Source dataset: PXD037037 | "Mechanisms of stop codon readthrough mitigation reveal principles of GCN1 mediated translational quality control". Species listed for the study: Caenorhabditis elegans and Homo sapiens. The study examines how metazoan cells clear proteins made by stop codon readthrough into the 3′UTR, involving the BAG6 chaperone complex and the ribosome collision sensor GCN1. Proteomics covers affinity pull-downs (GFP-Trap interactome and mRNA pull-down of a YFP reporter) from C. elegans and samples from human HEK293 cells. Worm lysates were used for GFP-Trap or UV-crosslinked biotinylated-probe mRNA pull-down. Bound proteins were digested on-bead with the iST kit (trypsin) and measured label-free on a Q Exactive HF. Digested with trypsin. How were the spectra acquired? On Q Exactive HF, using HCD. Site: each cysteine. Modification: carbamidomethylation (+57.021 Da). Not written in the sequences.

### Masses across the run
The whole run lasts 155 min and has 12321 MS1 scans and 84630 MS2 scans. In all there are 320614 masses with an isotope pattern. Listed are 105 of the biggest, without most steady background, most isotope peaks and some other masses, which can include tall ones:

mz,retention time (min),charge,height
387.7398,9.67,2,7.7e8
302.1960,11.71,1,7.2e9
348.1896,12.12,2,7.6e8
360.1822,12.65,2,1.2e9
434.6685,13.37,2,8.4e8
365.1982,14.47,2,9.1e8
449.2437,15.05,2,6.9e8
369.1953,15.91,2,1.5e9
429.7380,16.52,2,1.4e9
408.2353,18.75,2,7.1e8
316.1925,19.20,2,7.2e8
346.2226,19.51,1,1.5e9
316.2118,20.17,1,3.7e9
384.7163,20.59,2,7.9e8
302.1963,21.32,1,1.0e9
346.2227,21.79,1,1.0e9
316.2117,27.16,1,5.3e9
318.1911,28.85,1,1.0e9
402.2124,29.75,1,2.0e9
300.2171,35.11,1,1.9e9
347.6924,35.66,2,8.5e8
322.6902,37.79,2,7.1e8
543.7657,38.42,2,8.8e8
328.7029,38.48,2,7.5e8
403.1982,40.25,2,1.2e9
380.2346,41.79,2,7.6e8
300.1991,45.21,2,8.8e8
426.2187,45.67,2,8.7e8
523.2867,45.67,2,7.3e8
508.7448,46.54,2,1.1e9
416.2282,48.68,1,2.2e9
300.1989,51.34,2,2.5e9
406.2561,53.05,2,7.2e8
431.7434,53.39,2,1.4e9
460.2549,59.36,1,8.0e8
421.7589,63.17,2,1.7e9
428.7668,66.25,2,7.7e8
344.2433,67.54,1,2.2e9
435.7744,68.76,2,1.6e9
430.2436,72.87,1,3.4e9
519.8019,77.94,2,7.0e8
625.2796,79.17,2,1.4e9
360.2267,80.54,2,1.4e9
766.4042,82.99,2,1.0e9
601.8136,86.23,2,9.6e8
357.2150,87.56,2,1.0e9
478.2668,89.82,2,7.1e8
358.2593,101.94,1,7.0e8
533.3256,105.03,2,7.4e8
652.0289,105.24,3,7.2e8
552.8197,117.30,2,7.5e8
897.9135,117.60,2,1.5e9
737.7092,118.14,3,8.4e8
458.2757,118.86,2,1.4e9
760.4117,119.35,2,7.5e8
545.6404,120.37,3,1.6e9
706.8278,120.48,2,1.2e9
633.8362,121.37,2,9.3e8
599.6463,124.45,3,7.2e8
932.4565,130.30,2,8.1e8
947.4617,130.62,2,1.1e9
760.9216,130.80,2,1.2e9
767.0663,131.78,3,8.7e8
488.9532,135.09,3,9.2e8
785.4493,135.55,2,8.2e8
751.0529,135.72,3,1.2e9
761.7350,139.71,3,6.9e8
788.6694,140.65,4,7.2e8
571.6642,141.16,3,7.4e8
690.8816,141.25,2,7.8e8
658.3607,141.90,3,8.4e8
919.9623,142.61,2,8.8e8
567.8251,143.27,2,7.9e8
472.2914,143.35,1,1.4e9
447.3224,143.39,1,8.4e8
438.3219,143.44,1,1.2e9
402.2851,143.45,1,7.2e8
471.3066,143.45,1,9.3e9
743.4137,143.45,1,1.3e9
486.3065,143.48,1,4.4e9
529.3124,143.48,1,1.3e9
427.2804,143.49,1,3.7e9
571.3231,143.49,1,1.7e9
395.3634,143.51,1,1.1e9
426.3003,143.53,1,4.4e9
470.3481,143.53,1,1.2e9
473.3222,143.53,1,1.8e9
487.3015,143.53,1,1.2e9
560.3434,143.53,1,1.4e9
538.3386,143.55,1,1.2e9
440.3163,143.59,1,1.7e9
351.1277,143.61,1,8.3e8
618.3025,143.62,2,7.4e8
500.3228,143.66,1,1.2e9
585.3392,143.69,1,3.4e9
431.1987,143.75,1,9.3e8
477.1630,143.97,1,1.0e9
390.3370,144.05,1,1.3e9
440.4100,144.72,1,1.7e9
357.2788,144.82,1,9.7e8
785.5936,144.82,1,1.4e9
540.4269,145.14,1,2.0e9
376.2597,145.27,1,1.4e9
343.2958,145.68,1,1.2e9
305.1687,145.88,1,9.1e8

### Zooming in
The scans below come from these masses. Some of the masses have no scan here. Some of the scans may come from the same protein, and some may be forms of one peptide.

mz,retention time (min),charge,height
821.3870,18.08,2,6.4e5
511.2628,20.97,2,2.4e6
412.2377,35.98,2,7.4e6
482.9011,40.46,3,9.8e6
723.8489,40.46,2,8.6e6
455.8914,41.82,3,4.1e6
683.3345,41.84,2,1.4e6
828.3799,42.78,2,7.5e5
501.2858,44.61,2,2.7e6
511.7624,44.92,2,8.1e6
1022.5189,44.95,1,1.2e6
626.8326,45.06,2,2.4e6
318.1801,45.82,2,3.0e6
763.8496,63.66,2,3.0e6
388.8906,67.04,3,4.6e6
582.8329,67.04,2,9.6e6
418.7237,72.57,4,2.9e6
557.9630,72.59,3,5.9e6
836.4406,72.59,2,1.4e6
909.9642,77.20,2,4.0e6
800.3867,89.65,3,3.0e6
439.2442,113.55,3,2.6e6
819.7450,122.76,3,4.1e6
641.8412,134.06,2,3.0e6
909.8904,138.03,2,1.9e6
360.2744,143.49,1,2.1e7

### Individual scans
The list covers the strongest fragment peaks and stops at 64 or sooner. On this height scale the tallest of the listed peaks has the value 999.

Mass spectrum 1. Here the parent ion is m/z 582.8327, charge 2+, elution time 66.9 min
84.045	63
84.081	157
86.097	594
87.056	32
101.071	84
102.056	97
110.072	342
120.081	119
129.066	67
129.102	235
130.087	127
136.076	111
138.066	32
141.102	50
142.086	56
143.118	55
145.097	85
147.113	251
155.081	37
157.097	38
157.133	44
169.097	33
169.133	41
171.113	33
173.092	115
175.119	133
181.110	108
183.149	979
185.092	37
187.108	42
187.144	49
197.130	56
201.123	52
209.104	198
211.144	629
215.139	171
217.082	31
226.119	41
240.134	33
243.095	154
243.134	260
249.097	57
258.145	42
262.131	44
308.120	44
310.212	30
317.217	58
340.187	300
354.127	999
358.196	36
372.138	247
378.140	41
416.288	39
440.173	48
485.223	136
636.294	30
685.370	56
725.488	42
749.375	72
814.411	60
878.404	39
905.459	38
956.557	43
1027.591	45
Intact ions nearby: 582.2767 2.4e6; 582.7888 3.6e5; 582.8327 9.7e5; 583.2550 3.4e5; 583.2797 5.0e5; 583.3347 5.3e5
Annotation: y1 147.113, y3 317.217, y4 416.288, y7 725.488, y9 956.557, y10 1027.591, b2 209.104, b4 440.173, b6 636.294, b7 749.375, b9 905.459, y1-18 129.102, y1-17 130.087, b3-18 262.131, a2 181.110, int. PVL 310.212, K-17 immonium 84.081, L/I immonium 86.097, H immonium 110.072
Candidate peptides:
1. HAACPVLVGIK (0.99)

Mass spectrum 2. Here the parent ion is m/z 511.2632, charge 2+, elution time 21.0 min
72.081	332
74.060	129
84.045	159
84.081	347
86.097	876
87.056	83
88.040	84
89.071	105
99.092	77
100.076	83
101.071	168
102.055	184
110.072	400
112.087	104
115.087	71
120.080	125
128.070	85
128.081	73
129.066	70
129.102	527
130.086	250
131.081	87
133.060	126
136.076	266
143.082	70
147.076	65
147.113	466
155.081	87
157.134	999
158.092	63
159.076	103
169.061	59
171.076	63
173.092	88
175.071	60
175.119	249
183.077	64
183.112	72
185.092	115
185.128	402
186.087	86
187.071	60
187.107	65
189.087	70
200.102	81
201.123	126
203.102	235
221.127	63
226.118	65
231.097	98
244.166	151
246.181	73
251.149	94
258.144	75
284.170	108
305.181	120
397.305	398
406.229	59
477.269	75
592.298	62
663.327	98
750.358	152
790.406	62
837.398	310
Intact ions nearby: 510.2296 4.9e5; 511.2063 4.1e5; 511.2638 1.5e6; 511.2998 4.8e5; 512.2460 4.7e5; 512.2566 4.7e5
Annotation: y1 147.113, y3 305.181, y4 406.229, y5 477.269, y6 592.298, y7 663.327, y8 750.358, y9 837.398, b2 185.128, y1-18 129.102, y1-17 130.086, y2-17 201.123, a2 157.134, a3 244.166, T immonium 74.060, K-17 immonium 84.081, L/I immonium 86.097, D immonium 88.040
Candidate peptides:
1. ALSSADATSAK (0.99)

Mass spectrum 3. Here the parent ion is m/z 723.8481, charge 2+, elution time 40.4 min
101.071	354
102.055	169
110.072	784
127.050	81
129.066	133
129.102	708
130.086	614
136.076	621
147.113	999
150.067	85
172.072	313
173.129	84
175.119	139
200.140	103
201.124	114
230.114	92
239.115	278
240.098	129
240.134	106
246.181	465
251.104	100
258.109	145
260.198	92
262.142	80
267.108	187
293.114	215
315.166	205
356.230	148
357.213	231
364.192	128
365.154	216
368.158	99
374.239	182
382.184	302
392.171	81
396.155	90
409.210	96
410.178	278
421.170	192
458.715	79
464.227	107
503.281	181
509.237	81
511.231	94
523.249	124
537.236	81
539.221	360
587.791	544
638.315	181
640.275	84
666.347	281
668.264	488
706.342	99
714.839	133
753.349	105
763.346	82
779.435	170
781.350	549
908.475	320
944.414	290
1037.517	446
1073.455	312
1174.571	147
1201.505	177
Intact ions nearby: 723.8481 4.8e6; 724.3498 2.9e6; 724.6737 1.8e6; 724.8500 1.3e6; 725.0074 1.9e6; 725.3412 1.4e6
Annotation: y1 147.113, y2 246.181, y3 374.239, y4 503.281, y5 666.347, y6 779.435, y7 908.475, y8 1037.517, y9 1174.571, y9^2 587.791, y10^2 638.315, b2 172.072, b4 410.178, b5 539.221, b6 668.264, b7 781.350, b8 944.414, b9 1073.455, b9^2 537.236, b10 1201.505, y1-18 129.102, y1-17 130.086, y3-18 356.230, y3-17 357.213, b4-18 392.171, b7-18 763.346, a4 382.184, a7 753.349, precursor-18^2 714.839, int. EQ-28 230.114, int. TH 239.115, int. EQ-18 240.098, int. EQ 258.109, int. HE 267.108, int. YE 293.114, int. THE 368.158, int. HEE 396.155, int. YEQ 421.170, int. HEEI 509.237, Q immonium 101.071, E immonium 102.055, H immonium 110.072, Y immonium 136.076
Candidate peptides:
1. GNTHEEIYEQVK (0.99)

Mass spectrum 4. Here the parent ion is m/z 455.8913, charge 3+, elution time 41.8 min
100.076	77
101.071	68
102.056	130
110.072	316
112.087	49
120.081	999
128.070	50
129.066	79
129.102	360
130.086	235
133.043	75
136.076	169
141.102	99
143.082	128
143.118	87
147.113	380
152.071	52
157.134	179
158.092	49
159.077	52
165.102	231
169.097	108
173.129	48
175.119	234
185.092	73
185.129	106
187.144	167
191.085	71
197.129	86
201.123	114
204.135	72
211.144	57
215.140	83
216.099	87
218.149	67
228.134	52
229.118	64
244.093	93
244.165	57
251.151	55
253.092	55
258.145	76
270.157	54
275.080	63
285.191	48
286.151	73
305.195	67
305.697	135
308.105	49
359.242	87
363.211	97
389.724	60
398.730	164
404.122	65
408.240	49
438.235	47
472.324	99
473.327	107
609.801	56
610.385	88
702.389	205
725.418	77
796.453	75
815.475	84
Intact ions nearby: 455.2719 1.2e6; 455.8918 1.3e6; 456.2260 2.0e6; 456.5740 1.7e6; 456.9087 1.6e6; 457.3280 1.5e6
Annotation: y1 147.113, y6 702.389, y7 815.475, y7^2 408.240, y10^2 609.801, b2 308.105, y1-18 129.102, y1-17 130.086, y2-18 258.145, int. CNE 404.122, E immonium 102.056, R-17 immonium 112.087, F immonium 120.081, C(cam) immonium 133.043
Candidate peptides:
1. FCNEIGNRVEK (0.99)

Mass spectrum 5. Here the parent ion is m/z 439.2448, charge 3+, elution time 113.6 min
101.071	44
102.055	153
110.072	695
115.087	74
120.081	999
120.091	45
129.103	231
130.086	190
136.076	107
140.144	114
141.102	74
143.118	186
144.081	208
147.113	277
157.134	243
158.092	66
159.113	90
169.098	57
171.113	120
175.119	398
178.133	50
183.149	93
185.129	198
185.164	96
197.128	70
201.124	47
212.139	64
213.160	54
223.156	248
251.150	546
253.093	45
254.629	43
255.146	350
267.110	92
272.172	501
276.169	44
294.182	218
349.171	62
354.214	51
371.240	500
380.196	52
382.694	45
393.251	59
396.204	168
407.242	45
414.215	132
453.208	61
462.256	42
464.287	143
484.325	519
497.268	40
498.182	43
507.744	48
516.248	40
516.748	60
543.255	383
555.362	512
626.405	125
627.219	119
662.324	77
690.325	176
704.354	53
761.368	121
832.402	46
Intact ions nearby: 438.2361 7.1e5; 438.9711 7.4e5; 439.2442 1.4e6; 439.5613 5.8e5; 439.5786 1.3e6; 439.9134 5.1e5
Annotation: y1 175.119, y2 272.172, y3 371.240, y4 484.325, y5 555.362, y6 626.405, b2 251.150, b3 414.215, b4 543.255, b5 690.325, b6 761.368, b7 832.402, y1-17 158.092, y2-17 255.146, y3-17 354.214, b3-18 396.204, a2 223.156, int. AI-28 157.134, int. AI 185.129, int. IV-28 185.164, int. VP 197.128, int. IV 213.160, E immonium 102.055, H immonium 110.072, F immonium 120.081, Y immonium 136.076
Candidate peptides:
1. HLYEFAAIVPR (0.99)

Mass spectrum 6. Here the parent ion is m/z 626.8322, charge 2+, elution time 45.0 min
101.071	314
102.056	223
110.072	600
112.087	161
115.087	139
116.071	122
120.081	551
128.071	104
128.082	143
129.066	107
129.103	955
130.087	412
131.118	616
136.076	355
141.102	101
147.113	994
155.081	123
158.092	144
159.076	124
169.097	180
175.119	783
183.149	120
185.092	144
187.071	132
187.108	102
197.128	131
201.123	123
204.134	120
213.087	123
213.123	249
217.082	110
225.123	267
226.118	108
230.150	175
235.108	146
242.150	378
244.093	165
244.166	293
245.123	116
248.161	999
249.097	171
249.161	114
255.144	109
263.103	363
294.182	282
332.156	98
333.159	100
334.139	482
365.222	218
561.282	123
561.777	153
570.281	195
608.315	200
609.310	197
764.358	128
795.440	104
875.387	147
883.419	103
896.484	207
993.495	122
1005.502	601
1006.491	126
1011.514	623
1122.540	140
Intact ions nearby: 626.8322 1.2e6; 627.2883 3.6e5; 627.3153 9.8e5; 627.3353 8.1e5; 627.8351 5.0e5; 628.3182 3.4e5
Annotation: y1 147.113, y2 248.161, y6 795.440, y7 896.484, y8 1011.514, b2 242.150, b8 1005.502, y1-18 129.103, y1-17 130.087, y2-18 230.150, y8-18 993.495, y9-17 1122.540, y9-18^2 561.282, y9-17^2 561.777, b2-17 225.123, Q immonium 101.071, R-17 immonium 112.087, Y immonium 136.076
Candidate peptides:
1. LQDTYRLDTK (0.99)

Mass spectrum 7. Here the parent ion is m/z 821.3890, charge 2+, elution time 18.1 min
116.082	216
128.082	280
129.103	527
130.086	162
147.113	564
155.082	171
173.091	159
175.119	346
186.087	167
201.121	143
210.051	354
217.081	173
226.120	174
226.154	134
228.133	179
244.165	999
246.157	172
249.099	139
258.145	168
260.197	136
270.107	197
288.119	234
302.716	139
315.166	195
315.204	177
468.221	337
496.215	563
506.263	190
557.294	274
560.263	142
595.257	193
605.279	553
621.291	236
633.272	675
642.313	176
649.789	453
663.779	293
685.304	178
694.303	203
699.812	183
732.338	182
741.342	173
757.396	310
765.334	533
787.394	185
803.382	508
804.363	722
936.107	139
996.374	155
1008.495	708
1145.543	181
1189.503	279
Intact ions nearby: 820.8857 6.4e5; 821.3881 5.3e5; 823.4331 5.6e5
Annotation: y1 147.113, y2 244.165, y3 315.204, y6 741.342, y9 1008.495, y10 1145.543, b2 217.081, b3 288.119, b5 496.215, b6 633.272, b11 1189.503, b11^2 595.257, b12^2 663.779, y1-18 129.103, y1-17 130.086, y2-18 226.154, b3-18 270.107, a5 468.221, a6 605.279
Candidate peptides:
1. DTAAHHPAVCEHAPK at M+1 (0.99)

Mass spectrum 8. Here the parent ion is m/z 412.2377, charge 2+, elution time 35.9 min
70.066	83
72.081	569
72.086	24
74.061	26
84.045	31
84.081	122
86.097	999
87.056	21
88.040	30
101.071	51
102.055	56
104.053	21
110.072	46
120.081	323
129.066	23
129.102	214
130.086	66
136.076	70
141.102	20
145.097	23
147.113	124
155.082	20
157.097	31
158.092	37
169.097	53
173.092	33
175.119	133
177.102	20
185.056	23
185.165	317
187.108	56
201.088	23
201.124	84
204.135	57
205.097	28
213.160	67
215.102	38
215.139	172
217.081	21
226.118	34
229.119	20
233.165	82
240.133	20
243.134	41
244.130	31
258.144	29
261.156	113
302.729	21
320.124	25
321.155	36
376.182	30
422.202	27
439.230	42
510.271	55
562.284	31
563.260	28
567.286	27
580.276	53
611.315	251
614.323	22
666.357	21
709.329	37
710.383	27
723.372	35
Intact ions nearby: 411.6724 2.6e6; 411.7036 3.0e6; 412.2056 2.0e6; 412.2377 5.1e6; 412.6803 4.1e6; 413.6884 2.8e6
Annotation: y1 175.119, y3 439.230, y4 510.271, y5 611.315, y6 710.383, b2 213.160, y1-17 158.092, y2-17 321.155, y3-17 422.202, a2 185.165, int. TA-28 145.097, int. TA-18 155.082, int. TA 173.092, int. VT 201.124, V immonium 72.081, T immonium 74.061, L/I immonium 86.097, Y immonium 136.076
Candidate peptides:
1. LVTATYR (0.99)

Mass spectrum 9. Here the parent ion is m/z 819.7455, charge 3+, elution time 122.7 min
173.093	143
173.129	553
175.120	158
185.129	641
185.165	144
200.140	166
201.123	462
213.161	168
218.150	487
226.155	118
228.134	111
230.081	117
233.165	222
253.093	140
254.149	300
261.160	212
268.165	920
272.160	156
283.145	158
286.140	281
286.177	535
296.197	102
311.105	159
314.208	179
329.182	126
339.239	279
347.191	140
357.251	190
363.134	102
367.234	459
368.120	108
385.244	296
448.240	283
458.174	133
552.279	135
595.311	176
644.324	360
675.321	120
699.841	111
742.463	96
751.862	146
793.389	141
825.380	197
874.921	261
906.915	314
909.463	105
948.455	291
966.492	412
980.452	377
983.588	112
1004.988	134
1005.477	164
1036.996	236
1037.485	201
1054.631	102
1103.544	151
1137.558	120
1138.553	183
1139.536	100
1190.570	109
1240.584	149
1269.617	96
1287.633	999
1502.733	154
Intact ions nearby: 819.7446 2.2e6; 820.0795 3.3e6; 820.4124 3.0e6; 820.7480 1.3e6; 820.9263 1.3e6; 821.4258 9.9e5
Annotation: y2 218.150, y3 347.191, y4 448.240, y5 595.311, y9 909.463, y10 966.492, y11 1103.544, y11^2 552.279, y12 1190.570, y13 1287.633, y13^2 644.324, y15 1502.733, y15^2 751.862, y16^2 825.380, y17^2 906.915, y18^2 980.452, y19^2 1036.996, b2 185.129, b3 286.177, b4 385.244, b19^2 1005.477, y2-18 200.140, y2-17 201.123, y3-18 329.182, y13-18 1269.617, y14-17^2 699.841, y16-64^2 793.389, y17-64^2 874.921, y18-64^2 948.455, y19-64^2 1004.988, b3-18 268.165, b4-18 367.234, a4 357.251, int. AT 173.093, int. VL-28 185.165, int. VL 213.161, int. LF-28 233.165, int. ATV-18 254.149, int. LF 261.160, int. ATV 272.160, int. TVL-18 296.197, int. YM[Oxidation] 311.105, int. TVL 314.208, int. M[Oxidation]SQ 363.134, int. FYM[Oxidation] 458.174
Candidate peptides:
1. IATVLFYM[Oxidation]SQPSHGGGTVFTEAK (0.99)

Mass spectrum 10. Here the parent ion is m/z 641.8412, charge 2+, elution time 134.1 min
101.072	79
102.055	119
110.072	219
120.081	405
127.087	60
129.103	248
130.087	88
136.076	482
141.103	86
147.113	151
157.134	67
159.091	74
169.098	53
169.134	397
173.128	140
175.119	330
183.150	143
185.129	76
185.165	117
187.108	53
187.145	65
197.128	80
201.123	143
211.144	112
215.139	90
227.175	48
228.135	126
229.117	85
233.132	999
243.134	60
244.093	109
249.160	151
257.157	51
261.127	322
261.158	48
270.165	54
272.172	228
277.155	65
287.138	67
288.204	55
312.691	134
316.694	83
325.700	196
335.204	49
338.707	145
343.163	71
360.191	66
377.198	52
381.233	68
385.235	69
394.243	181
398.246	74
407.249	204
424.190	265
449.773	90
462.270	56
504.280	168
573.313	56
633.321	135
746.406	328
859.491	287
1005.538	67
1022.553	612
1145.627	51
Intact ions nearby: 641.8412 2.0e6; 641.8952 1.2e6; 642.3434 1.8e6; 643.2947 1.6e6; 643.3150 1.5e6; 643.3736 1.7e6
Annotation: y1 175.119, y4 504.280, y5 633.321, y6 746.406, y7 859.491, y8 1022.553, b2 261.127, b3 424.190, y2-17 287.138, b2-64 197.128, b3-64 360.191, a2 233.132, int. SL-28 173.128, int. SL 201.123, int. LE-28 215.139, int. IL 227.175, int. LE 243.134, int. IY-28 249.160, int. IY 277.155, E immonium 102.055, Y immonium 136.076
Candidate peptides:
1. M[Oxidation]IYILESLER (0.99)

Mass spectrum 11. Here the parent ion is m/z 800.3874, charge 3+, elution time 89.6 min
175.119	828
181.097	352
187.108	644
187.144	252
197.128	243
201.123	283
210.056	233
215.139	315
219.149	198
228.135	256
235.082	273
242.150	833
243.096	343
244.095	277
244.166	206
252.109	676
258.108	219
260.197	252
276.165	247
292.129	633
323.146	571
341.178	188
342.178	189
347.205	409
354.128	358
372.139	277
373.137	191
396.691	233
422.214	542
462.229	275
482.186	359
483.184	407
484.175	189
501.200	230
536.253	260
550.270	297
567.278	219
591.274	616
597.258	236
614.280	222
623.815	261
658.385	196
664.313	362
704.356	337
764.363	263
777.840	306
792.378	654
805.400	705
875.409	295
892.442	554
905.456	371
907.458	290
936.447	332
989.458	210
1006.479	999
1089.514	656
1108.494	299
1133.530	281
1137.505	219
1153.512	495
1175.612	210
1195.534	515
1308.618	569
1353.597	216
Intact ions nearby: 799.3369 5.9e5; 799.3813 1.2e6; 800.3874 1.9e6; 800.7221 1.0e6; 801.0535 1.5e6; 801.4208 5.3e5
Annotation: y1 175.119, y2 276.165, y3 347.205, y4 462.229, y5 591.274, y6 704.356, y7 805.400, y8 892.442, y9 1006.479, y10 1153.512, y17^2 989.458, b2 252.109, b3 323.146, b4 422.214, b5 536.253, b6 664.313, b7 792.378, b7^2 396.691, b8 905.456, b10 1133.530, b10^2 567.278, b11^2 623.815, y8-17 875.409, y10-64 1089.514, b2-17 235.082, int. TL-28 187.144, int. TL-18 197.128, int. TL 215.139, int. LN 228.135, int. QL 242.150, int. VNQ 342.178
Candidate peptides:
1. NHAVNQQLNNLM[Oxidation]NSTLEDATR (0.99)

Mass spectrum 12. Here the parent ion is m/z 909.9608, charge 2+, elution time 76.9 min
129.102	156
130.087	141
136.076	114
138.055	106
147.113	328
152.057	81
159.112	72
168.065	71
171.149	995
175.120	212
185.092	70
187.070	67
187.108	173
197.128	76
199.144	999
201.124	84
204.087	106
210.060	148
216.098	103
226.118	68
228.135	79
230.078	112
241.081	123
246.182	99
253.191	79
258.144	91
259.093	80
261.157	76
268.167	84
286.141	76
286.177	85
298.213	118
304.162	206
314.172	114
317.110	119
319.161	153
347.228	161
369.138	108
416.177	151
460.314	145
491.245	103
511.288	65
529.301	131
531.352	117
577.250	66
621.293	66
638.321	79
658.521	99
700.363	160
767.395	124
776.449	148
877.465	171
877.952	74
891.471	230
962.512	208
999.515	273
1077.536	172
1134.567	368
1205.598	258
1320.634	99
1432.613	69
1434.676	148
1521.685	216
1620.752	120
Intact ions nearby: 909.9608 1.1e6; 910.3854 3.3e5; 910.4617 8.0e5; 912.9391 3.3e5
Annotation: y1 147.113, y2 246.182, y3 347.228, y4 460.314, y5 531.352, y8 776.449, y9 891.471, y10 962.512, y11 1077.536, y12 1134.567, y13 1205.598, y14 1320.634, y15 1434.676, y16 1521.685, y17 1620.752, b2 199.144, b3 298.213, y1-18 129.102, y1-17 130.087, a2 171.149, int. VS-28 159.112, int. DA 187.070, int. VS 187.108, int. TV 201.124, int. ND 230.078, int. VVS-18 268.167, int. VVS 286.177, int. SND 317.110, int. VSND 416.177
Candidate peptides:
1. VVVSNDAGDADSSAALTVK (0.99)

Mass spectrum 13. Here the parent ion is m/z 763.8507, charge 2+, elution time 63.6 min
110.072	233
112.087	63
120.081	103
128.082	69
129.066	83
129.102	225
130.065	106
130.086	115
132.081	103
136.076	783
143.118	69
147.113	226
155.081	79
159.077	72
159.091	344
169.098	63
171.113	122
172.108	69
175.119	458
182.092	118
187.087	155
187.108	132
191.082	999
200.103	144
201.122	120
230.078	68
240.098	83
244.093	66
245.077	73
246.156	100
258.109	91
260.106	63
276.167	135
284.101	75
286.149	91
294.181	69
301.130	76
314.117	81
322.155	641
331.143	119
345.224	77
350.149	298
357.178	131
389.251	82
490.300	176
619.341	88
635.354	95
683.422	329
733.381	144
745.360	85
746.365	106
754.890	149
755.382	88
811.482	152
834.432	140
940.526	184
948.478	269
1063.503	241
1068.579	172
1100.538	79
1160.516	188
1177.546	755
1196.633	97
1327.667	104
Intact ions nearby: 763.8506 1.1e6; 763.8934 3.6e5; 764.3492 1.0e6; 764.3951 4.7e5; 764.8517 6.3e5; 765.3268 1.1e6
Annotation: y1 175.119, y2 276.167, y3 389.251, y4 490.300, y5 619.341, y6 733.381, y7 834.432, y8 948.478, y9 1063.503, y10 1177.546, b2 350.149, y10-17 1160.516, a2 322.155, int. ND 230.078, int. NE 244.093, int. WN 301.130, R-17 immonium 112.087, Y immonium 136.076, W immonium 159.091
Candidate peptides:
1. YWNDNTNETITR (0.99)
Probable co-eluting peptide: QAMQQEQPLQVAR (2+), giving b2 200.103, y2 246.156, b3 331.143, y3 345.224, y6 683.422, y7 811.482, y8 940.526, y9 1068.579, y10 1196.633

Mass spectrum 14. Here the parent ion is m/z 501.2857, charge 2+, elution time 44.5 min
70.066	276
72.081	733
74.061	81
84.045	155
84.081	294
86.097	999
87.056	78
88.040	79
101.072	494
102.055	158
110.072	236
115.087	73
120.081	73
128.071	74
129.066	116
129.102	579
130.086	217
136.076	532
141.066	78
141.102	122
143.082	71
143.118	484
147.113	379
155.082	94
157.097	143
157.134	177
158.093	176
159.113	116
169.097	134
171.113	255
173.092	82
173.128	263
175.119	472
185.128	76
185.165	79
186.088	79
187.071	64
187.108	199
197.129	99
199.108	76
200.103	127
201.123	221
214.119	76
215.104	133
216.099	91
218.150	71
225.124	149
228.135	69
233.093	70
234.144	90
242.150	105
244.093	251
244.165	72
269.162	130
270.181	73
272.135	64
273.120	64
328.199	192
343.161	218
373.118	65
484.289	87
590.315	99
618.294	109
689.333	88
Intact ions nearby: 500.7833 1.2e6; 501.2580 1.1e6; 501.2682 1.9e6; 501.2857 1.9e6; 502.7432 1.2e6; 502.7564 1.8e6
Annotation: y1 147.113, y5 590.315, b2 171.113, y1-18 129.102, y1-17 130.086, a2 143.118, V immonium 72.081, T immonium 74.061, E-18 immonium 84.045, K-17 immonium 84.081, L/I immonium 86.097, N immonium 87.056, Q immonium 101.072, E immonium 102.055
Candidate peptides:
1. AVLQVETNK (0.85)

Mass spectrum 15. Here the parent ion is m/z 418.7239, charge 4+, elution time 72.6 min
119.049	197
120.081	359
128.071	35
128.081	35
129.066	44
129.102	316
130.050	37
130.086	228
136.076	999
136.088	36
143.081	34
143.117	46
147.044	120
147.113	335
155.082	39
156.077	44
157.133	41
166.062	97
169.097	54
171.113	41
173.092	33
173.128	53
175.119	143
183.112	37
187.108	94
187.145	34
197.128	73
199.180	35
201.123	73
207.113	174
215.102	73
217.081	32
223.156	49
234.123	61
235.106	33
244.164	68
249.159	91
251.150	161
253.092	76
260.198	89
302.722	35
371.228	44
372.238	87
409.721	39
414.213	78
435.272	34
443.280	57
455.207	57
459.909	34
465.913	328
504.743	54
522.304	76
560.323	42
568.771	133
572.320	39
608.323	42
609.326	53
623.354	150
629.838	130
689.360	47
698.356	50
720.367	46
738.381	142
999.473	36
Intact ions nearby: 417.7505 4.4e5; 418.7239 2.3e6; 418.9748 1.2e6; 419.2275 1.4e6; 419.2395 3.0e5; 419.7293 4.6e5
Annotation: y1 147.113, y2 260.198, y4^2 244.164, y7^2 443.280, y9^2 572.320, y10^2 629.838, y11^2 698.356, y11^3 465.913, b3 414.213, y1-18 129.102, y1-17 130.086, y3-17 371.228, y11-18^2 689.360, a2 249.159, int. IH-28 223.156, int. IH 251.150, int. HD 253.092, Y immonium 136.076
Candidate peptides:
1. YIHDEEERLVQLK (0.99)

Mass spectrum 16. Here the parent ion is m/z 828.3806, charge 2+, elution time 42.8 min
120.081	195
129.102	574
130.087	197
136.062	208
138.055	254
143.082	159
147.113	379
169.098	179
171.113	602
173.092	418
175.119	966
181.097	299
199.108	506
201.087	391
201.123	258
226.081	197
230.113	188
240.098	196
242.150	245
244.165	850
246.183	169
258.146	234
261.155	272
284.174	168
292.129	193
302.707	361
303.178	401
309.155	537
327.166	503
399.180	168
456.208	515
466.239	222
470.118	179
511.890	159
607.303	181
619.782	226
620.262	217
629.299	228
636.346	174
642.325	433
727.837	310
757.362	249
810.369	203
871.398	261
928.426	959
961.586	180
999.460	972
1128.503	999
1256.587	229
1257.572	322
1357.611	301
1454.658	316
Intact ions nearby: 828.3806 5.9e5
Annotation: y1 175.119, y2 303.178, y3 466.239, y4 629.299, y5 757.362, y6 871.398, y7 928.426, y8 999.460, y9 1128.503, y11 1357.611, y12 1454.658, y12^2 727.837, b2 201.087, b4 399.180, y7-17^2 456.208, y10-18^2 619.782, y10-17^2 620.262, a2 173.092, int. PT-28 171.113, int. PT-18 181.097, int. PT 199.108, int. TQ 230.113, int. QY 292.129, int. PTQ-18 309.155, int. PTQ 327.166
Candidate peptides:
1. AEPTQEAGNQYYQR at M+1 (0.99)

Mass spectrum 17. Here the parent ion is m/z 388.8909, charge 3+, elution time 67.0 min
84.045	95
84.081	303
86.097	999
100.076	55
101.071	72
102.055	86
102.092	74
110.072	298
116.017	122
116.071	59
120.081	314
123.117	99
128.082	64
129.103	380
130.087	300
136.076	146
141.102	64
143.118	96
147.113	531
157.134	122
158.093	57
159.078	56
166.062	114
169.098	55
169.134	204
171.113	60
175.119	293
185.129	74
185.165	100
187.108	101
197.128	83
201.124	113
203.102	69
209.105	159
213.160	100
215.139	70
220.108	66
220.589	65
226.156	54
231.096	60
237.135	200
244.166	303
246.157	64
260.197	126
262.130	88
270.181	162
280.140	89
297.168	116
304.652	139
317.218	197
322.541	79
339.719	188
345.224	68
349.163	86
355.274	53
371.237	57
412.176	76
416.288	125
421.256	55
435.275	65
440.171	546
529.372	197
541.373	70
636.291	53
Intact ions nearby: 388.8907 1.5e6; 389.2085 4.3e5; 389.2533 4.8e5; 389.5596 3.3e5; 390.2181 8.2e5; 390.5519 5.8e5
The same neutral mass as scan 1, at another charge and at about the same time. Shared peaks include scan 1's b2, b4, b6, y1, y3 and y4.
Annotation: y1 147.113, y2 260.197, y3 317.218, y4 416.288, y5 529.372, b2 209.105, b3 280.140, b4 440.171, b4^2 220.589, b6 636.291, y1-18 129.103, y1-17 130.087, b3-18 262.130, a4 412.176, int. LVG 270.181, K-17 immonium 84.081, L/I immonium 86.097, H immonium 110.072
Candidate peptides:
1. HAACPVLVGIK (0.99)

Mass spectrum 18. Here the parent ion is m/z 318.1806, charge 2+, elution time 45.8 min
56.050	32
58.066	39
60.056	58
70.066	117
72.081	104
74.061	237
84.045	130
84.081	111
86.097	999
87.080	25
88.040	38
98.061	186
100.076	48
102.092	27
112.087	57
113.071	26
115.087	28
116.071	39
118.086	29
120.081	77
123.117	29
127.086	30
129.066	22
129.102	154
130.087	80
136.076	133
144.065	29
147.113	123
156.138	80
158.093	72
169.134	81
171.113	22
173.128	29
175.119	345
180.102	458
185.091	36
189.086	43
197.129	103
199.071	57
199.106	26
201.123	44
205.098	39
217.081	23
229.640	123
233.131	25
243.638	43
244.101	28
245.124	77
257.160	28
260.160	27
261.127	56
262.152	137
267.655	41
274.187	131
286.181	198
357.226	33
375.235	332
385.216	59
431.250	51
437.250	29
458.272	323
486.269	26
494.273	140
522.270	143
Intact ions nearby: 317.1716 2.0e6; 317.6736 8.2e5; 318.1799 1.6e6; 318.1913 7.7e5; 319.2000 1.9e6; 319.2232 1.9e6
Annotation: -
Candidate peptides: unknown

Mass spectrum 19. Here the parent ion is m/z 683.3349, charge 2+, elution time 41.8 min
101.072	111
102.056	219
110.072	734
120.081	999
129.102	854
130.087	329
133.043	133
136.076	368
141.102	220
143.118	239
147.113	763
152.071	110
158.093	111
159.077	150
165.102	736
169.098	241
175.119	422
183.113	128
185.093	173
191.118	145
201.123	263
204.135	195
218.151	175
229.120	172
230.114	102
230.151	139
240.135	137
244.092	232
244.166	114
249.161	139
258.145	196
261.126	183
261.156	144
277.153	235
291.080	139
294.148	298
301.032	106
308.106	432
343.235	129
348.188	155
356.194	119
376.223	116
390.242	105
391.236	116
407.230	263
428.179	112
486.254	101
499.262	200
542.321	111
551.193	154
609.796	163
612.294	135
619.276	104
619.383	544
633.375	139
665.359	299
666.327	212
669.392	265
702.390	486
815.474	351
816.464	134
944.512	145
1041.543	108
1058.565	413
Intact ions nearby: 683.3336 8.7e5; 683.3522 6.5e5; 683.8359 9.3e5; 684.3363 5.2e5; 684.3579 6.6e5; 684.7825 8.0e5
Same neutral mass as scan 4, in a different charge state and at about the same time. Shared peaks include that scan's b2, y1, y6, y7 and y10^2.
Annotation: y1 147.113, y6 702.390, y7 815.474, y8 944.512, y9 1058.565, y10^2 609.796, b2 308.106, b4 551.193, y1-18 129.102, y1-17 130.087, y2-18 258.145, int. NRVE 499.262, E immonium 102.056, F immonium 120.081, C(cam) immonium 133.043
Candidate peptides:
1. FCNEIGNRVEK (0.99)

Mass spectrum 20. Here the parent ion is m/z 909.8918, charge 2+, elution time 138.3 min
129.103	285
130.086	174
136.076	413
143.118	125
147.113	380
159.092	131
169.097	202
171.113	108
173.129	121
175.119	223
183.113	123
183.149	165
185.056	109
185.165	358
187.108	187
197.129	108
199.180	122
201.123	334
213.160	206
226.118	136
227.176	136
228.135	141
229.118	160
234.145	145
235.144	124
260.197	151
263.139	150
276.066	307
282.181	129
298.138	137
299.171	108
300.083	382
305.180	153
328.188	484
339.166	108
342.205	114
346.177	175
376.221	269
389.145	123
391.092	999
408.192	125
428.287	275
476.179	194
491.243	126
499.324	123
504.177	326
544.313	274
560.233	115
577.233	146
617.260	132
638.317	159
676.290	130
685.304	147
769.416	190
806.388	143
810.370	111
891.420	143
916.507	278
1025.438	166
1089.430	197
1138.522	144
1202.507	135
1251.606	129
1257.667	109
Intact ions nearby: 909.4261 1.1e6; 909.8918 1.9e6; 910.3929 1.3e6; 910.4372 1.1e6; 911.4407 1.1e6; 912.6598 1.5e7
Annotation: y1 147.113, y3 408.192, y5 685.304, y9 1089.430, y10 1202.507, b2 276.066, b3 391.092, b4 504.177, b5 617.260, y1-18 129.103, y1-17 130.086, y9-64 1025.438, y10-64 1138.522, y11-64 1251.606, a4 476.179, int. DIL 342.205, Y immonium 136.076
Candidate peptides:
1. DCDILLSMADNYM[Oxidation]NK (0.95)

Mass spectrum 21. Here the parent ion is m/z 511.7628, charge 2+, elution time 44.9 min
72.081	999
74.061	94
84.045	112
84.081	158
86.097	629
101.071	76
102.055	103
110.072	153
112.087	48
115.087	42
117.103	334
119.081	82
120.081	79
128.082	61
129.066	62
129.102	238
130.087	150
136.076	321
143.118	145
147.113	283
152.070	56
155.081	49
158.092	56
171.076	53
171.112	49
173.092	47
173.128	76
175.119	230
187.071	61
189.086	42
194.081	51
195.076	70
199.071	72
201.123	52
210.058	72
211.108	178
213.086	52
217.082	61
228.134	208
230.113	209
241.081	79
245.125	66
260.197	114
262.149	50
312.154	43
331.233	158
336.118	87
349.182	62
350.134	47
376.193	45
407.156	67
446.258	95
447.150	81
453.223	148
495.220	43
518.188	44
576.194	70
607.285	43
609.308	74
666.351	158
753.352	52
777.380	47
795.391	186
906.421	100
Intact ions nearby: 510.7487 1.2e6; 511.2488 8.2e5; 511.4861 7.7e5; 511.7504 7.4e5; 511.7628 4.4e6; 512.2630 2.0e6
Annotation: y1 147.113, y2 260.197, y3 331.233, y4 446.258, y6 666.351, y7 795.391, b2 228.134, y1-18 129.102, y1-17 130.087, y7-18 777.380, y8-17 906.421, y8-18^2 453.223, b2-17 211.108, int. EG 187.071, int. GYD 336.118, int. EGY 350.134, int. GYDA 407.156, V immonium 72.081, E-18 immonium 84.045, K-17 immonium 84.081, L/I immonium 86.097, Q immonium 101.071, E immonium 102.055, Y immonium 136.076
Candidate peptides:
1. VQEGYDALK (0.99)

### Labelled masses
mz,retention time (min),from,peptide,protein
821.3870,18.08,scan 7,DTAAHHPAVCEHAPK at M+1,C38D9.2
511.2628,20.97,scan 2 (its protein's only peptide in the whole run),ALSSADATSAK,tdp-1 (rests on one peptide)
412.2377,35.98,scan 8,LVTATYR,dpy-18
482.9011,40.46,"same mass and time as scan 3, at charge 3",GNTHEEIYEQVK,hex-1
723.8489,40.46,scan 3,GNTHEEIYEQVK,hex-1
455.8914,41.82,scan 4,FCNEIGNRVEK,rmd-2
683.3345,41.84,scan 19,FCNEIGNRVEK,rmd-2
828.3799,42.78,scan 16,AEPTQEAGNQYYQR at M+1,C38D9.2
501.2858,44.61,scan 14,AVLQVETNK,unc-89
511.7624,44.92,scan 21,VQEGYDALK,rmd-2
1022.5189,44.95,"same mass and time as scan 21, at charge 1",VQEGYDALK,rmd-2
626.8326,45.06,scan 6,LQDTYRLDTK,dpy-18
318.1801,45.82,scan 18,unlabelled,-
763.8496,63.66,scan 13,YWNDNTNETITR,C38D9.2
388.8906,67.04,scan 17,HAACPVLVGIK,dpy-18
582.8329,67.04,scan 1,HAACPVLVGIK,dpy-18
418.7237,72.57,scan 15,YIHDEEERLVQLK,dpy-18
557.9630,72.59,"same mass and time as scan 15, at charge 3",YIHDEEERLVQLK,dpy-18
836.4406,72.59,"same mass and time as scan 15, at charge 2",YIHDEEERLVQLK,dpy-18
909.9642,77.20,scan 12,VVVSNDAGDADSSAALTVK,unc-89
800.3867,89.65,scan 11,NHAVNQQLNNLM[Oxidation]NSTLEDATR,C38D9.2
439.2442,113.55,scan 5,HLYEFAAIVPR,C38D9.2
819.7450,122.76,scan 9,IATVLFYM[Oxidation]SQPSHGGGTVFTEAK,dpy-18
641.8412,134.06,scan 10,M[Oxidation]IYILESLER,C38D9.2
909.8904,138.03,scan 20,DCDILLSMADNYM[Oxidation]NK,hex-1
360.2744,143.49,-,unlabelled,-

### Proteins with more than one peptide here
- Scans 1, 6, 8, 9, 15 and 17: 5 peptides of Prolyl 4-hydroxylase subunit alpha-1 (dpy-18, Q10576). These scans cover residues 42-54, 136-145, 366-372, 443-465 and 493-503 of its 559 residues.
- Scans 3 and 20: 2 peptides of Beta-hexosaminidase A (hex-1, Q22492). These scans cover residues 64-78 and 400-411 of its 555 residues.
- Scans 4, 19 and 21: 2 peptides of TPR_REGION domain-containing protein (rmd-2, Q8MQB5). These scans cover residues 168-176 and 195-205 of its 378 residues.
- Scans 5, 7, 10, 11, 13 and 16: 6 peptides of RING-type domain-containing protein (C38D9.2, Q9XVC4). These scans cover residues 20-33, 219-228, 268-288, 302-324 and 457-471 of its 493 residues.
- Scans 12 and 14: 2 peptides of Muscle M-line assembly protein unc-89 (unc-89, O01761). These scans cover residues 4371-4389 and 4508-4516 of its 8081 residues.